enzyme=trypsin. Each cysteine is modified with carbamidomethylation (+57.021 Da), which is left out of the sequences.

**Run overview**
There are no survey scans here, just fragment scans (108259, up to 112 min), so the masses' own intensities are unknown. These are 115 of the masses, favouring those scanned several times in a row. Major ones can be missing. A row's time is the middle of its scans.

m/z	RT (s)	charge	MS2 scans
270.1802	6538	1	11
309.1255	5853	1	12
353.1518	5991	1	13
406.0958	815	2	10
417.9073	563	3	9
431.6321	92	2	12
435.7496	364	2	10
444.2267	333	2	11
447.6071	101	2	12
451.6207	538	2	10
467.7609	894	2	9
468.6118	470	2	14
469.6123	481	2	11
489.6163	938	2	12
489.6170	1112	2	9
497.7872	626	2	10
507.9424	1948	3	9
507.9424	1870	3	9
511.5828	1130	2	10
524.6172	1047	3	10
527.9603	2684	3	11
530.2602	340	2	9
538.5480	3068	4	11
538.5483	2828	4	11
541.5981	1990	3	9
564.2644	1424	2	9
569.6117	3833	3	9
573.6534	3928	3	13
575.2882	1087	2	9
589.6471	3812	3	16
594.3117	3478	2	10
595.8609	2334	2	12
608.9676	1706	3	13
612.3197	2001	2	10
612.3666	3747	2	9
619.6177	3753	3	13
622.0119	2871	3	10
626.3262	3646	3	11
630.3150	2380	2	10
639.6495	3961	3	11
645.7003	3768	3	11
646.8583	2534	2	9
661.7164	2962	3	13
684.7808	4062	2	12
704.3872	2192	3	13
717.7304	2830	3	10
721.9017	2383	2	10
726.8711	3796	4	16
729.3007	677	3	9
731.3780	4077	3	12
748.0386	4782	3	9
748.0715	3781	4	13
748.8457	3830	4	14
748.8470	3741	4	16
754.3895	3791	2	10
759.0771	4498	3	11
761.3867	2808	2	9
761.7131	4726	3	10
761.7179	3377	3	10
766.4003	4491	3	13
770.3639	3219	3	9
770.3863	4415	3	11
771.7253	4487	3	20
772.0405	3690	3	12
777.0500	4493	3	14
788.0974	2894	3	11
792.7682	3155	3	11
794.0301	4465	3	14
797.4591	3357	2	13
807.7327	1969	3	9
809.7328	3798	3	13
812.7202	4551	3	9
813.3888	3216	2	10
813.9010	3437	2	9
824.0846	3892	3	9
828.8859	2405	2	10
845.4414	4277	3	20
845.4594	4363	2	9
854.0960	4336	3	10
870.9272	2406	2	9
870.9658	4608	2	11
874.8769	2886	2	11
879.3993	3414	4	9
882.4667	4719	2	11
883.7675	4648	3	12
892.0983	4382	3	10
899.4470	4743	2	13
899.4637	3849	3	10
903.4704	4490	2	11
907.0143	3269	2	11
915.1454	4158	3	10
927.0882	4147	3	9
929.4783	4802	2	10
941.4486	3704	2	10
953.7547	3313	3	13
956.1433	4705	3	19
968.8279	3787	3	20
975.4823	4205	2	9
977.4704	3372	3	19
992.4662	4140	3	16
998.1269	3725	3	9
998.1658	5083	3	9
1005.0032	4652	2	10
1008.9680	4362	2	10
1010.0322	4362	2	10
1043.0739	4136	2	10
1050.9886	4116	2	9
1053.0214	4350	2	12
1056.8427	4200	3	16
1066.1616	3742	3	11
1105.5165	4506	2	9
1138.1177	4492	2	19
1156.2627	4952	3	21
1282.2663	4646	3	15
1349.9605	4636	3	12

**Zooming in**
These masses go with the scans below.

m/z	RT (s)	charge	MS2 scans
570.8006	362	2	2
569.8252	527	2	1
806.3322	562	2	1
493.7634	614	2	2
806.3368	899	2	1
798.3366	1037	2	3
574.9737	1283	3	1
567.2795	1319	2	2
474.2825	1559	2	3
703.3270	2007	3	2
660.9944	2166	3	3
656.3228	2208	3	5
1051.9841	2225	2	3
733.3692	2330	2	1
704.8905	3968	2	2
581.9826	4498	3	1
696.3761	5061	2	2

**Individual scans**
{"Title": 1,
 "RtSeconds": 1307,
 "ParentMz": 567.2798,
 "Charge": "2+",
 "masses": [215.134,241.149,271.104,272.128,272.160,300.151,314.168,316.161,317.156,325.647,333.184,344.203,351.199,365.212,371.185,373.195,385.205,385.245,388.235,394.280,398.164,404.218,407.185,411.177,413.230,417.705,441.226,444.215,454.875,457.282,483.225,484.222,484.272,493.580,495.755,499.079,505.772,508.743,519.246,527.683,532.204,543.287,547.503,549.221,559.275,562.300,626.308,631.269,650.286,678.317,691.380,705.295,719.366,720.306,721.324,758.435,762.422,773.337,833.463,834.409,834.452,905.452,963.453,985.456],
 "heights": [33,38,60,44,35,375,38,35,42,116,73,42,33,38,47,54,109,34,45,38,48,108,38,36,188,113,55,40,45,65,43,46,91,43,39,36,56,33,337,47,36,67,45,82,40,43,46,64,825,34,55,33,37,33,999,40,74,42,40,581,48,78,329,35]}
Leading candidate: VAELAMDAASR
Estimated confidence: very high
Ion assignments:
a3 272.160
b3 300.151
internal-AEL 314.168
y3-NH3 316.161
y6^2+ 325.647
y3 333.184
internal-AELA 385.205
y4 404.218
b4 413.230
y8^2+ 417.705
b5 484.272
y10-H2O^2+ 508.743
y5 519.246
y6 650.286
y7 721.324
y8 834.409
y9 963.453

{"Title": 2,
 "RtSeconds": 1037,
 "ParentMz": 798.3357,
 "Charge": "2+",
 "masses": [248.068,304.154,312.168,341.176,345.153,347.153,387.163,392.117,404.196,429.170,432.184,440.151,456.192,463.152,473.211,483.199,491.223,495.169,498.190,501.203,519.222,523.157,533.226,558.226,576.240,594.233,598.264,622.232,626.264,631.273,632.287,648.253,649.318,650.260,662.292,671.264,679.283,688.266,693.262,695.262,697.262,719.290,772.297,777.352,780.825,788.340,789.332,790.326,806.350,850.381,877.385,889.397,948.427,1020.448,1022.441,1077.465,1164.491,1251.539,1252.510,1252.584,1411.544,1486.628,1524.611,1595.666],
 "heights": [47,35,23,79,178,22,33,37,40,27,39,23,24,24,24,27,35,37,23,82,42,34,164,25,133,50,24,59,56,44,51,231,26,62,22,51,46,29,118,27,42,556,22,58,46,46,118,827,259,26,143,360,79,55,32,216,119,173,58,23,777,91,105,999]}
Leading candidate: ALCSSGMVAADNDER
Estimated confidence: very high
Ion assignments:
internal-CS 248.068
y2 304.154
b3 345.153
y7-NH3^2+ 387.163
a4 404.196
b4 432.184
a5 491.223
b5-H2O 501.203
b5 519.222
y4 533.226
b6-H2O 558.226
b6 576.240
y12^2+ 626.264
y5 648.253
y13-H2O^2+ 697.262
y6 719.290
b8-H2O 788.340
precursor-H2O^2+ 789.332
y7 790.326
b8 806.350
b9 877.385
y8 889.397
b10 948.427
y9 1020.448
y10 1077.465
y11 1164.491
y12 1251.539
y13 1411.544
y14 1524.611
precursor 1595.666

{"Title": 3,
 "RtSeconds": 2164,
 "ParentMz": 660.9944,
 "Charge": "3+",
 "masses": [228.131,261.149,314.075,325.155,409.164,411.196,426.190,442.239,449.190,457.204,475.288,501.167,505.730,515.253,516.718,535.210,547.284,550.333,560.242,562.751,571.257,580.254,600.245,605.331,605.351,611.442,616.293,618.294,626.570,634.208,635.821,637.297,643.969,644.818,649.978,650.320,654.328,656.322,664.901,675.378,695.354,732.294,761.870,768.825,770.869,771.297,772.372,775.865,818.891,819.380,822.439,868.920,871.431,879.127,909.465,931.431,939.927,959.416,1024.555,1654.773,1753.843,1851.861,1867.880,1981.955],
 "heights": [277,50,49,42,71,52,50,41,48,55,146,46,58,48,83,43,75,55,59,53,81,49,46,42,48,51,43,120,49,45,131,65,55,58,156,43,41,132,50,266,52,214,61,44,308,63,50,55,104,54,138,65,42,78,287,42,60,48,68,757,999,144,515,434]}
Leading candidate: INVNTECQLSFAD(me)ATRK
Estimated confidence: high
Ion assignments:
b2 228.131
y4 475.288
y6 675.378
y13-H2O^2+ 761.870
y13^2+ 770.869
y14-H2O^2+ 818.891
y14-NH3^2+ 819.380
y7 822.439
y15-NH3^2+ 868.920
y8 909.465
b8 959.416
y14 1654.773
y15 1753.843
y16 1867.880

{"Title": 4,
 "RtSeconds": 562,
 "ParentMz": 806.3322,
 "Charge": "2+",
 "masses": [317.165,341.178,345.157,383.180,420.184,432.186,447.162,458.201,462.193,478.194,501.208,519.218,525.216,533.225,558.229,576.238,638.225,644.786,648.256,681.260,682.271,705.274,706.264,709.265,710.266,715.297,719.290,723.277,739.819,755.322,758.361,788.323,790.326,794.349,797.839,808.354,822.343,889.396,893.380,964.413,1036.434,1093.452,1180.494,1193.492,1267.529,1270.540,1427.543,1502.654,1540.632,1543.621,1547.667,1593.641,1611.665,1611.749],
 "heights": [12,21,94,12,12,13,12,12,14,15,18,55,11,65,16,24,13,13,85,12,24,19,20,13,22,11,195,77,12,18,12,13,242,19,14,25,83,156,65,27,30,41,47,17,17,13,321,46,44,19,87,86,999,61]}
Against scan 2, the neutral mass is about 15.99 Da heavier. Recurring here: that scan's b4, b5, b6, y4, y5, y6, y7 and y8. Shifted by that mass: scan 2's b8 to 822.343, b9 to 893.380, b10 to 964.413, y9 to 1036.434, y10 to 1093.452.
Leading candidate: ALCSSGM(ox)VAADNDER
Estimated confidence: very high
Ion assignments:
a3 317.165
b3 345.157
b4 432.186
b5-H2O 501.208
b5 519.218
y4 533.225
b6-H2O 558.229
b6 576.238
y5 648.256
b7-H2O 705.274
y6 719.290
b7 723.277
y7 790.326
a8 794.349
b8 822.343
y8 889.396
b9 893.380
b10 964.413
y9 1036.434
y10 1093.452
y11 1180.494
b12 1193.492
y12 1267.529
y13 1427.543
y14 1540.632
precursor 1611.665

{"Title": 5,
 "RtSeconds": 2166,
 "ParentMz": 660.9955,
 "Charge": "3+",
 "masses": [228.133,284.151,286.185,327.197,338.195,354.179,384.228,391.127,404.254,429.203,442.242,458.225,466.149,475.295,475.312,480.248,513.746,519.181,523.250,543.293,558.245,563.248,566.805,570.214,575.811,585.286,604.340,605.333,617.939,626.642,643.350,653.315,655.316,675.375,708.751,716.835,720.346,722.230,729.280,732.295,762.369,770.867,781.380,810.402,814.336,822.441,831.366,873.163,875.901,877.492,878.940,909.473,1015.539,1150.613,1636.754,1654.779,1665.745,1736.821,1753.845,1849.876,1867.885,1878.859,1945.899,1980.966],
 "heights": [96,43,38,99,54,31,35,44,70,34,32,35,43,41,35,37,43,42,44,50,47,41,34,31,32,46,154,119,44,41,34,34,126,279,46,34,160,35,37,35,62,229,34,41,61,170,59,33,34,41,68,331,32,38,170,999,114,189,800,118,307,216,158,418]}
The same neutral mass and time as scan 3, whose y4, y6, y7, y8, y13^2+, y14, y15 and y16 recur. So this is probably the same peptide, though this scan can't settle it alone.
Leading candidate: unidentified

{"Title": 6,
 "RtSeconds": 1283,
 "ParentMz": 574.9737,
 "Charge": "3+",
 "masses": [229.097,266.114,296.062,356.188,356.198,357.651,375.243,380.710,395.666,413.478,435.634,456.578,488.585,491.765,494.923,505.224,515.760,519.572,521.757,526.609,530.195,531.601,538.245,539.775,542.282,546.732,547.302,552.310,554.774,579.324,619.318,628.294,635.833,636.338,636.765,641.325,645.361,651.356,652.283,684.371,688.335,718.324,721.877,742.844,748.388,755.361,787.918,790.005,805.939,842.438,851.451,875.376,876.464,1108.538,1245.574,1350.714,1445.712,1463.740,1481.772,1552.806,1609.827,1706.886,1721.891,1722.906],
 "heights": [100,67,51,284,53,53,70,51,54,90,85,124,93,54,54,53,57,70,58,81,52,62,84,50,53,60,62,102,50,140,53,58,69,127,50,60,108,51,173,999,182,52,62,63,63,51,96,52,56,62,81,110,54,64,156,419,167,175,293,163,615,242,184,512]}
Leading candidate: IGANPNANGGVIRNDLK
Estimated confidence: high
Ion assignments:
b4 356.188
y12^2+ 635.833
y5 645.361
y13^2+ 684.371
y13-NH3 1350.714
b15-H2O 1445.712
b15 1463.740
y14 1481.772
y15 1552.806
y16 1609.827
precursor 1722.906

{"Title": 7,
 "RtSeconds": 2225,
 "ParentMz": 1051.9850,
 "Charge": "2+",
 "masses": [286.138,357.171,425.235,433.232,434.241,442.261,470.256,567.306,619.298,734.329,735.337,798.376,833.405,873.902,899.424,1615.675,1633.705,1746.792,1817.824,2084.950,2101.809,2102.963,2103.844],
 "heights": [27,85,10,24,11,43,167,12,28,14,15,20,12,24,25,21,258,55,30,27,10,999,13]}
Leading candidate: GDIALPCATQNEVDGESAQK
Estimated confidence: very high
Ion assignments:
b3 286.138
b4 357.171
y4 433.232
a5 442.261
b5 470.256
b6 567.306
y6 619.298
y7 734.329
b8 798.376
y8 833.405
y16^2+ 873.902
b9 899.424
y15-H2O 1615.675
y15 1633.705
y16 1746.792
y17 1817.824
precursor 2102.963

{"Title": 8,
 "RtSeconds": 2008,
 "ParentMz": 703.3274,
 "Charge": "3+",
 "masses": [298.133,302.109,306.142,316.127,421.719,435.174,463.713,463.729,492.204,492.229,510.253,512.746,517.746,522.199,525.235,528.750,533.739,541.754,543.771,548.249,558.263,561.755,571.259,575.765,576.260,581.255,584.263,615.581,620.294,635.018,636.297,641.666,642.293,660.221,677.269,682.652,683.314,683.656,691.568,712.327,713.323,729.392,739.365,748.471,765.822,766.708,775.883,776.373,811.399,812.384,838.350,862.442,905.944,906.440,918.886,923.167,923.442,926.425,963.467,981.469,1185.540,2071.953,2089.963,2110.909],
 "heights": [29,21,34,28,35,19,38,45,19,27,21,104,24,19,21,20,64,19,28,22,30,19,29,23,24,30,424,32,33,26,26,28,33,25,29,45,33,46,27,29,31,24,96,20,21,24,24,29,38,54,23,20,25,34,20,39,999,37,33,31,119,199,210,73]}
Leading candidate: SAFKDYVDGTTPSGTAAYEK
Estimated confidence: high
Ion assignments:
b3 306.142
b8^2+ 463.713
b9^2+ 492.229
y4 510.253
y10^2+ 512.746
b10-H2O^2+ 533.739
b11-H2O^2+ 584.263
b6 712.327
y7 739.365
b7 811.399
y9 923.442
b8 926.425
b11 1185.540

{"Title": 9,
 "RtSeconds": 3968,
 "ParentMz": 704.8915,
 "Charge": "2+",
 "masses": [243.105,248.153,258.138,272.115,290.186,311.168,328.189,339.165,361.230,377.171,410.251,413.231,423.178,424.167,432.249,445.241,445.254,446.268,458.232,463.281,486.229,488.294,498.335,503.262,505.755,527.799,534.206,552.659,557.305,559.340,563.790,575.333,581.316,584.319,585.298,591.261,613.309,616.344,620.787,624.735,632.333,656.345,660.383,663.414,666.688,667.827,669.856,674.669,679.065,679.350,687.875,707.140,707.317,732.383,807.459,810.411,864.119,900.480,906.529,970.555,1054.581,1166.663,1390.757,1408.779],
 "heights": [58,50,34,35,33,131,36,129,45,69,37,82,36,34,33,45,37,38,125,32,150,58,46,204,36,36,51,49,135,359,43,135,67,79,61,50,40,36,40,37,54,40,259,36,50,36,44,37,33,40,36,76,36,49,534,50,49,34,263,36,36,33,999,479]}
Leading candidate: QGGLFVFTPTITK
Estimated confidence: high
Ion assignments:
b3 243.105
b4-NH3 339.165
internal-VFTP 445.241
y8-NH3^2+ 445.254
b5-NH3 486.229
b5 503.262
y5 559.340
y10-NH3^2+ 575.333
b6-H2O 584.319
b6-NH3 585.298
y6 660.383
b7-NH3 732.383
y7 807.459
y8 906.529
y10 1166.663
precursor 1408.779

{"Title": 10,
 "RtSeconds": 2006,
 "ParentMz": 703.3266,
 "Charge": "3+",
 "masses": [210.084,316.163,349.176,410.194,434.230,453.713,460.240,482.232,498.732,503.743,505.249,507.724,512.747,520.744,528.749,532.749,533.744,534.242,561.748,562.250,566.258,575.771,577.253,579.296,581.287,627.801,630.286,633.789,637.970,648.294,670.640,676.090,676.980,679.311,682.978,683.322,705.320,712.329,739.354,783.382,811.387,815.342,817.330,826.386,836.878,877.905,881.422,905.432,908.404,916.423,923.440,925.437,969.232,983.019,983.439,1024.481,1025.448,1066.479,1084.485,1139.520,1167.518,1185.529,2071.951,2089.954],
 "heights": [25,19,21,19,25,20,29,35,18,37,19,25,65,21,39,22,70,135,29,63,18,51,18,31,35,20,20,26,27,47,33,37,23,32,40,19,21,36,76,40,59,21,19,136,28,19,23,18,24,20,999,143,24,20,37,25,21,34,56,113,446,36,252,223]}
Same precursor as scan 8 and at about the same time. The peaks in common include scan 8's b6, b7, b11, y7, y9 and y10^2+.
Leading candidate: SAFKDYVDGTTPSGTAAYEK
Estimated confidence: high
Ion assignments:
b4 434.230
y9-NH3^2+ 453.713
y10-H2O^2+ 503.743
y10^2+ 512.747
b10-H2O^2+ 533.744
y5 581.287
b6 712.329
y7 739.354
b7 811.387
y8 826.386
y9-H2O 905.432
b8-H2O 908.404
y9 923.440
b9 983.439
y10 1024.481
b10-H2O 1066.479
b10 1084.485
b11-H2O 1167.518
b11 1185.529

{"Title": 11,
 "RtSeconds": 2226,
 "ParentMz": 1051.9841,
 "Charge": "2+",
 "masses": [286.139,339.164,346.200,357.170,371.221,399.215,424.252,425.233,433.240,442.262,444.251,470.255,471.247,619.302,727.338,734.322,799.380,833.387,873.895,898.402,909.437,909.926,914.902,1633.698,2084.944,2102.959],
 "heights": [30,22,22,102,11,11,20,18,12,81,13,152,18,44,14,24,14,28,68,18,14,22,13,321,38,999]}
Same precursor as scan 7 and at about the same time. The peaks in common include scan 7's b4, b5, y4, y6, y7, y8, y15 and y16^2+.
Leading candidate: GDIALPCATQNEVDGESAQK
Estimated confidence: high
Ion assignments:
b3 286.139
b4-H2O 339.164
y3 346.200
b4 357.170
y4 433.240
a5 442.262
b5 470.255
y6 619.302
b7 727.338
y7 734.322
y8 833.387
y16^2+ 873.895
y17^2+ 909.437
y15 1633.698
precursor 2102.959

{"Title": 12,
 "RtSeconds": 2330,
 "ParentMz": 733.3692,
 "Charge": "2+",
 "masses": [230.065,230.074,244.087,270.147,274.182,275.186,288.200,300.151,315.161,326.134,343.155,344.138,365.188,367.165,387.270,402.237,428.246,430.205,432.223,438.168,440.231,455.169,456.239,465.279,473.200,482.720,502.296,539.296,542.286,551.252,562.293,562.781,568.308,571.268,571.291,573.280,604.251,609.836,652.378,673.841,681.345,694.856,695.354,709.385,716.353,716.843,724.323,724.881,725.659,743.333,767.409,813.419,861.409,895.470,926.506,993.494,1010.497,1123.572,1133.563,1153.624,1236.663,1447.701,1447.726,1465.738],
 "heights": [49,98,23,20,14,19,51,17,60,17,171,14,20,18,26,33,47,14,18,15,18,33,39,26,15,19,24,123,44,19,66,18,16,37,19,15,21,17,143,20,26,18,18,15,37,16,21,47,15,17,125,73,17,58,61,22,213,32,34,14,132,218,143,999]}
Leading candidate: NDLLDQDIHNLR
Estimated confidence: very high
Ion assignments:
b2 230.074
y2 288.200
a3 315.161
b3-NH3 326.134
b3 343.155
internal-IHN 365.188
y3 402.237
a4 428.246
b4 456.239
y4 539.296
y9^2+ 562.293
b5 571.268
y10-H2O^2+ 609.836
y5 652.378
y6 767.409
y7 895.470
y8 1010.497
y9 1123.572
y10 1236.663

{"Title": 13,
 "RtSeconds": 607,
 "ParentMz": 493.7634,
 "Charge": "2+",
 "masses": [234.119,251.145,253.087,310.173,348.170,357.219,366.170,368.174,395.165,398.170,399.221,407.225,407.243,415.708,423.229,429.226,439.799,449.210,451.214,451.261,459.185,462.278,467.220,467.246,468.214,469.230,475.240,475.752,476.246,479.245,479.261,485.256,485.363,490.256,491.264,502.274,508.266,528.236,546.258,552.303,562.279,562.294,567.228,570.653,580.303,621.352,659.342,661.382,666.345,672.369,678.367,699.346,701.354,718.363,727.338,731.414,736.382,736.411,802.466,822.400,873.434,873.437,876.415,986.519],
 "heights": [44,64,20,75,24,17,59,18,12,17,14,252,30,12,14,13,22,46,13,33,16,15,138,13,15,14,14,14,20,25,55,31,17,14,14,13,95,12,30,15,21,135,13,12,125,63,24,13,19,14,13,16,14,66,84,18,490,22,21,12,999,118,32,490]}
Leading candidate: IHDLTPYK
Estimated confidence: very high
Ion assignments:
b2 251.145
y2 310.173
b3-H2O 348.170
b3 366.170
y3 407.225
a4 451.261
internal-HDLT 467.220
b4 479.261
precursor-NH3^2+ 485.256
y4-H2O 490.256
y4 508.266
b5-H2O 562.294
b5 580.303
y5 621.352
b6-H2O 659.342
y6-H2O 718.363
y6 736.382
b7-H2O 822.400
y7 873.437
precursor 986.519

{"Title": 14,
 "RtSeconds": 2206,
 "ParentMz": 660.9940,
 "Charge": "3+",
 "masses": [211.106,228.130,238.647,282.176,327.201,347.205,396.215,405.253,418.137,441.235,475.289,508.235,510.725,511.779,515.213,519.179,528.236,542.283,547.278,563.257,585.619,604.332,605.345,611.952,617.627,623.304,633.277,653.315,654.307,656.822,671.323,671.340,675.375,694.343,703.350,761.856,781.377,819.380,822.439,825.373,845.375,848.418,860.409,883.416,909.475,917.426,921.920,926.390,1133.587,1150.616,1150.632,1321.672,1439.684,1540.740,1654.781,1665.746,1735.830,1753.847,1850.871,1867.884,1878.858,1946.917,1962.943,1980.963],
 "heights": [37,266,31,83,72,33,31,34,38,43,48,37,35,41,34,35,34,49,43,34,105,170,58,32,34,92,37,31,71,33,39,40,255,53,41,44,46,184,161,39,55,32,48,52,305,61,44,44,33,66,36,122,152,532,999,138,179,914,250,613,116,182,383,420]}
Same neutral mass and time as scan 3, whose b2, y4, y6, y7, y8, y14, y15 and y16 recur. So it is probably the same peptide, although on its own this scan gives no match.
Leading candidate: unidentified

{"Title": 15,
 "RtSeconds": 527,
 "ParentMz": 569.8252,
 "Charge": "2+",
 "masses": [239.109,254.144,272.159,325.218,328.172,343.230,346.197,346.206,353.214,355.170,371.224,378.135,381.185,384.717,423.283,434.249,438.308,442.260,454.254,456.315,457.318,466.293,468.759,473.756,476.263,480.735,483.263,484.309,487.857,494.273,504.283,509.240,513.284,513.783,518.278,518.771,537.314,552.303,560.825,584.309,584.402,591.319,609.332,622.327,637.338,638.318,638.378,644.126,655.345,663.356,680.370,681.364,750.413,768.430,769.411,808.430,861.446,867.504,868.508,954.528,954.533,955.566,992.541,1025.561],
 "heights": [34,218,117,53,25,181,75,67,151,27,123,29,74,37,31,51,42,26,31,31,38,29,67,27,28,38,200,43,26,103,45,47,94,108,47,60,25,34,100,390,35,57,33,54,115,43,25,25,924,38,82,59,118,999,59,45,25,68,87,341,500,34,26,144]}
Leading candidate: LASVLATHAQK
Estimated confidence: very high
Ion assignments:
b3-H2O 254.144
b3 272.159
y6^2+ 328.172
a4 343.230
y3 346.206
b4-H2O 353.214
b4 371.224
internal-ATHA 381.185
y7^2+ 384.717
y8^2+ 434.249
a5 456.315
b5-H2O 466.293
y9-H2O^2+ 468.759
y4 483.263
b5 484.309
y10-H2O^2+ 504.283
y10^2+ 513.284
y10^2+ isotope 513.783
precursor-H2O^2+ 560.825
y5 584.309
y6-H2O 637.338
y6-NH3 638.318
b7-H2O 638.378
y6 655.345
y7-H2O 750.413
y7 768.430
y8 867.504
y9 954.533
b10 992.541
y10 1025.561

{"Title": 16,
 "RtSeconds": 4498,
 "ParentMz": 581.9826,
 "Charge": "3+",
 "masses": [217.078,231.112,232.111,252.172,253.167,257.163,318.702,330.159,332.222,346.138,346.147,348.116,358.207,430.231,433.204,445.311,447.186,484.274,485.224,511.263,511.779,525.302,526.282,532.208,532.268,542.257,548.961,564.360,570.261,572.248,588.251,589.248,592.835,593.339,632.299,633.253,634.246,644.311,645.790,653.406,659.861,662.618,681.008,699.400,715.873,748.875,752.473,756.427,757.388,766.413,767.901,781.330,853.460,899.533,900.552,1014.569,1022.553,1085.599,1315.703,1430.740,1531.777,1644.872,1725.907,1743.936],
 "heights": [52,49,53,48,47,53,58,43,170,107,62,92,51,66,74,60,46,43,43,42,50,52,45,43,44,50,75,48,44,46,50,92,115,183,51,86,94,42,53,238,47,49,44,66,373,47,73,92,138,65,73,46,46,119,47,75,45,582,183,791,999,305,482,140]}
Leading candidate: VLTDMVADFVAHIGKK
Estimated confidence: very high
Ion assignments:
y3 332.222
internal-VADF 433.204
y4 445.311
internal-TDMV 447.186
y14^3+ 511.263
b5-H2O 542.257
y15^3+ 548.961
y11^2+ 592.835
y6 653.406
y13^2+ 715.873
y7 752.473
y14-H2O^2+ 757.388
y8 899.533
y9 1014.569
y10 1085.599
y12 1315.703
y13 1430.740
y14 1531.777
y15 1644.872
precursor 1743.936

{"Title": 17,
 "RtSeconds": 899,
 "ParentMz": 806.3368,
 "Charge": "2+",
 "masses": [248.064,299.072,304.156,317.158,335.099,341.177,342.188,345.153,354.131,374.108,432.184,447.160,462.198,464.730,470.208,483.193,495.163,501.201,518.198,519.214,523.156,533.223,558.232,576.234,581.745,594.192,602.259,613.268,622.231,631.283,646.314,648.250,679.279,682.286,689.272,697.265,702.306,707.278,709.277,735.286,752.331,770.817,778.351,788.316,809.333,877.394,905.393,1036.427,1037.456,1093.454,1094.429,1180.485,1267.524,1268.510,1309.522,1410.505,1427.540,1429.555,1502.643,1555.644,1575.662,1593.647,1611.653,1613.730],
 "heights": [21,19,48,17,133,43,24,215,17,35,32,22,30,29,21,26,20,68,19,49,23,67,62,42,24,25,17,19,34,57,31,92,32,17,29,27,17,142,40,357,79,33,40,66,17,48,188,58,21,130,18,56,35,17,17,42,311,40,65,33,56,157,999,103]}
The same precursor as scan 4, but 6 min later. Recurring here: that scan's b6, y4, y5, y9, y10, y11, y12 and y13.
Leading candidate: ALCSSGM(ox)VAADNDER
Estimated confidence: very high
Ion assignments:
y2 304.156
a3 317.158
internal-CSS 335.099
b3 345.153
b4 432.184
b5-H2O 501.201
b5 519.214
y4 533.223
b6-H2O 558.232
b6 576.234
y11-H2O^2+ 581.745
y5 648.250
y14^2+ 770.817
y9 1036.427
y10 1093.454
y11 1180.485
y12 1267.524
y13-NH3 1410.505
y13 1427.540
precursor 1611.653

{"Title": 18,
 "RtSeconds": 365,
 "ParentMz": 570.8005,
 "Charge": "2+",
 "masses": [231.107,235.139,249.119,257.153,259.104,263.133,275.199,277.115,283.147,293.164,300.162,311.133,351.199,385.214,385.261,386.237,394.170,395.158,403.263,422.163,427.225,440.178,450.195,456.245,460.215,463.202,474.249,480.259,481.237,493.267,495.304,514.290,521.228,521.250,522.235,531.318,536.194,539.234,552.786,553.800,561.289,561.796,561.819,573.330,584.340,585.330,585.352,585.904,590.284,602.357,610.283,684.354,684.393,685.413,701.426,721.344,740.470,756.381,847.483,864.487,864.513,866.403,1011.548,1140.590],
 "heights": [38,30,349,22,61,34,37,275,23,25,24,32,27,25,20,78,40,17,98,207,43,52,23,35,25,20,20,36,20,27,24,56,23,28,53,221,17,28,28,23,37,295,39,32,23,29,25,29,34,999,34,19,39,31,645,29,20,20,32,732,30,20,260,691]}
Leading candidate: EFYVAQQKK
Estimated confidence: very high
Ion assignments:
a2 249.119
b2-H2O 259.104
b2 277.115
internal-QQK 385.214
y3-NH3 386.237
y3 403.263
b3-H2O 422.163
internal-VAQQ 427.225
b3 440.178
internal-FYVA 481.237
y4-NH3 514.290
b4-H2O 521.228
y4 531.318
precursor-H2O^2+ 561.796
y5-NH3 585.330
y5 602.357
b5 610.283
y6-NH3 684.393
y6 701.426
y7 864.487
b7 866.403
y8 1011.548
precursor 1140.590

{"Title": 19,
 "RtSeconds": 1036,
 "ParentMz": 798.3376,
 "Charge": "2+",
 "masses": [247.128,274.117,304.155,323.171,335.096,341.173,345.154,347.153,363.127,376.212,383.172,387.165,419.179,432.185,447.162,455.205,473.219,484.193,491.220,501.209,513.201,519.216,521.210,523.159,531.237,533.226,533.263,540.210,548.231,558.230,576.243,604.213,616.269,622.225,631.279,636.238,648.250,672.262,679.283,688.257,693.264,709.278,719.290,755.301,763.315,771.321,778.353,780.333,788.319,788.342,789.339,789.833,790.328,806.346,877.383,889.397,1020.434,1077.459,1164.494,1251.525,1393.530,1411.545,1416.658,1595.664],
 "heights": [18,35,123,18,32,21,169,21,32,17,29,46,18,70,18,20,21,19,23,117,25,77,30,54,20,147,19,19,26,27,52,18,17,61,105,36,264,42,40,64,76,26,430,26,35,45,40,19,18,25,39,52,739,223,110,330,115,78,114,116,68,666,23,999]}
The same precursor as scan 2 and at about the same time. Recurring here: scan 2's y6, y7, y8, y9, y10, y11, y12 and y13.
Leading candidate: ALCSSGMVAADNDER
Estimated confidence: very high
Ion assignments:
internal-LC 274.117
y2 304.155
b3 345.154
y3 419.179
b4 432.185
b5-H2O 501.209
b5 519.216
y4 533.226
b6-H2O 558.230
b6 576.243
y5 648.250
y6 719.290
a8 778.353
b8-H2O 788.342
precursor-H2O^2+ 789.339
precursor-NH3^2+ 789.833
y7 790.328
b8 806.346
b9 877.383
y8 889.397
y9 1020.434
y10 1077.459
y11 1164.494
y12 1251.525
y13-H2O 1393.530
y13 1411.545
precursor 1595.664

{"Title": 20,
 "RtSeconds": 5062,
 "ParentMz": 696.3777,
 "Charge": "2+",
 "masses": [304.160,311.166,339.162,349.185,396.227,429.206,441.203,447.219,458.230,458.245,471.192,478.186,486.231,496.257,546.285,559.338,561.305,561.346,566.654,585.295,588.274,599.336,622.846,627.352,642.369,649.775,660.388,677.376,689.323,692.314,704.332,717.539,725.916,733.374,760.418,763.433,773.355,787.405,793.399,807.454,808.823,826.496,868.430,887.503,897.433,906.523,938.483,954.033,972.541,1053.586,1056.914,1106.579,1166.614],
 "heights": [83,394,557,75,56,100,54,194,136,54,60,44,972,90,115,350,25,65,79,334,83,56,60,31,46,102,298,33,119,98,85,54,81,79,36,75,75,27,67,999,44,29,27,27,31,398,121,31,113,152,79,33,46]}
Against scan 9, this peptide measures about 17.03 Da lighter. The peaks in common include scan 9's y5, y6, y7 and y8. Shifted by that mass: scan 9's b5 to 486.231.
Leading candidate: (pyro)-QGGLFVFTPTITK
Estimated confidence: high
Ion assignments:
a4 311.166
b4 339.162
internal-FTPT 447.219
b5 486.231
y5 559.338
b6 585.295
y6-H2O 642.369
y6 660.388
y7 807.454
y8 906.523
y9 1053.586

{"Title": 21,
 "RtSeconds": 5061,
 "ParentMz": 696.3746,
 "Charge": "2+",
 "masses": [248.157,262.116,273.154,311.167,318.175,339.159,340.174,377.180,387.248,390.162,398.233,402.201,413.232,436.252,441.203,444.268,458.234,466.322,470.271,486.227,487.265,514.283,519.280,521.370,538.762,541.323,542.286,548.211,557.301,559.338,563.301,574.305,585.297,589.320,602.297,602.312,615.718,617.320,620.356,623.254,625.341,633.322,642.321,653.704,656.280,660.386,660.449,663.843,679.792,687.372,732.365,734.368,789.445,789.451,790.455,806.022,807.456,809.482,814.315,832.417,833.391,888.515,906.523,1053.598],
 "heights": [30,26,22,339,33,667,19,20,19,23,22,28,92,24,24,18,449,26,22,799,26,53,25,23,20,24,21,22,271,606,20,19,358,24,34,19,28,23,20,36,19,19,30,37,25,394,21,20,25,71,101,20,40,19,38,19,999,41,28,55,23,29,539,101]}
Same precursor as scan 20 and at about the same time. Shared peaks include scan 20's b4, b5, b6, y5, y6, y7, y8 and y9.
Leading candidate: (pyro)-QGGLFVFTPTITK
Estimated confidence: very high
Ion assignments:
y2 248.157
a4 311.167
internal-GLF 318.175
b4 339.159
internal-TPTI 413.232
a5 458.234
b5 486.227
y5-H2O 541.323
a6 557.301
y5 559.338
b6 585.297
y6 660.386
precursor-H2O^2+ 687.372
b7 732.365
y7-H2O 789.451
y7 807.456
y8-H2O 888.515
y8 906.523
y9 1053.598

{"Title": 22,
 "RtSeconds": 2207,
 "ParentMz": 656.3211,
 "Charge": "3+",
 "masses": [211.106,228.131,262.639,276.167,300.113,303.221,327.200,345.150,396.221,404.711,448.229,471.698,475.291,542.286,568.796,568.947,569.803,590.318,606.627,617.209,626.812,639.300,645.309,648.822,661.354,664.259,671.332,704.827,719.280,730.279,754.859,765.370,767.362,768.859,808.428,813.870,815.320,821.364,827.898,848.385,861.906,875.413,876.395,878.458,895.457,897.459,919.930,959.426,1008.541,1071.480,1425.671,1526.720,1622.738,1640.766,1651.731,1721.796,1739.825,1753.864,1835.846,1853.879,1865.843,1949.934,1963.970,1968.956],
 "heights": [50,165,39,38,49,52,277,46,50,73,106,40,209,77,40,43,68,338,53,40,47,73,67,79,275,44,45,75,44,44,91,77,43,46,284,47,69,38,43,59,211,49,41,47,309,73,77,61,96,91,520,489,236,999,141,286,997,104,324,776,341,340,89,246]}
Relative to scan 3, the neutral mass is about 14.02 Da lighter. The peaks in common include scan 3's b2, b8 and y4. Shifted by that mass: scan 3's y6 to 661.354, y7 to 808.428, y8 to 895.457, y14 to 1640.766, y15 to 1739.825.
Leading candidate: INVNTECQLSFADATRK
Estimated confidence: very high
Ion assignments:
b2-NH3 211.106
b2 228.131
b3 327.200
y7^2+ 404.711
y8^2+ 448.229
y4 475.291
b5 542.286
y10^2+ 568.796
y5 590.318
y11^2+ 648.822
y6 661.354
b6 671.332
y12-NH3^2+ 704.827
y13-H2O^2+ 754.859
y7 808.428
y15-NH3^2+ 861.906
y8 895.457
b8 959.426
y9 1008.541
y12 1425.671
y13 1526.720
y14-H2O 1622.738
y14 1640.766
y15-H2O 1721.796
y15 1739.825
y16-H2O 1835.846
y16 1853.879

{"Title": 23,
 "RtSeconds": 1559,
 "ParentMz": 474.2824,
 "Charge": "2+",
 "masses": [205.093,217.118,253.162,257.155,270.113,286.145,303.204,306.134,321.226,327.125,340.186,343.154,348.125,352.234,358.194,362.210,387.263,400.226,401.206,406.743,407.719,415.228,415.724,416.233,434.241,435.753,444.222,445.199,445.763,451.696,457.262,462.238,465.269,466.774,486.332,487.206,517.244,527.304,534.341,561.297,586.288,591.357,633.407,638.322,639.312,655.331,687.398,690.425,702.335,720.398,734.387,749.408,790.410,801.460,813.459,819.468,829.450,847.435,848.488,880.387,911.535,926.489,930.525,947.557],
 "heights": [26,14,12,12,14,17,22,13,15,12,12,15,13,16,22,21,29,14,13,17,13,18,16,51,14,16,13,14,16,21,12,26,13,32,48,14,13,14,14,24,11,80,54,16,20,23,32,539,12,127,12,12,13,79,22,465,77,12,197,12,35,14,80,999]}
Leading candidate: no confident match

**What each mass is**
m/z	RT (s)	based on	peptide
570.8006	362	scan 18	EFYVAQQKK
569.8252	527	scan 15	LASVLATHAQK
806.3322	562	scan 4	ALCSSGM(ox)VAADNDER
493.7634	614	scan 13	IHDLTPYK
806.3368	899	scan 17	ALCSSGM(ox)VAADNDER
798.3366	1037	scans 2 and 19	ALCSSGMVAADNDER
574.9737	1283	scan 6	IGANPNANGGVIRNDLK
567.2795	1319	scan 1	VAELAMDAASR
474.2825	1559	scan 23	unassigned
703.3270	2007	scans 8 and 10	SAFKDYVDGTTPSGTAAYEK
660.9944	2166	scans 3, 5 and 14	INVNTECQLSFAD(me)ATRK
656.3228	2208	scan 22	INVNTECQLSFADATRK
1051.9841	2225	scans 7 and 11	GDIALPCATQNEVDGESAQK
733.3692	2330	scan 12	NDLLDQDIHNLR
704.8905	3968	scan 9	QGGLFVFTPTITK
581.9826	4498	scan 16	VLTDMVADFVAHIGKK
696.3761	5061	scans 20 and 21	(pyro)-QGGLFVFTPTITK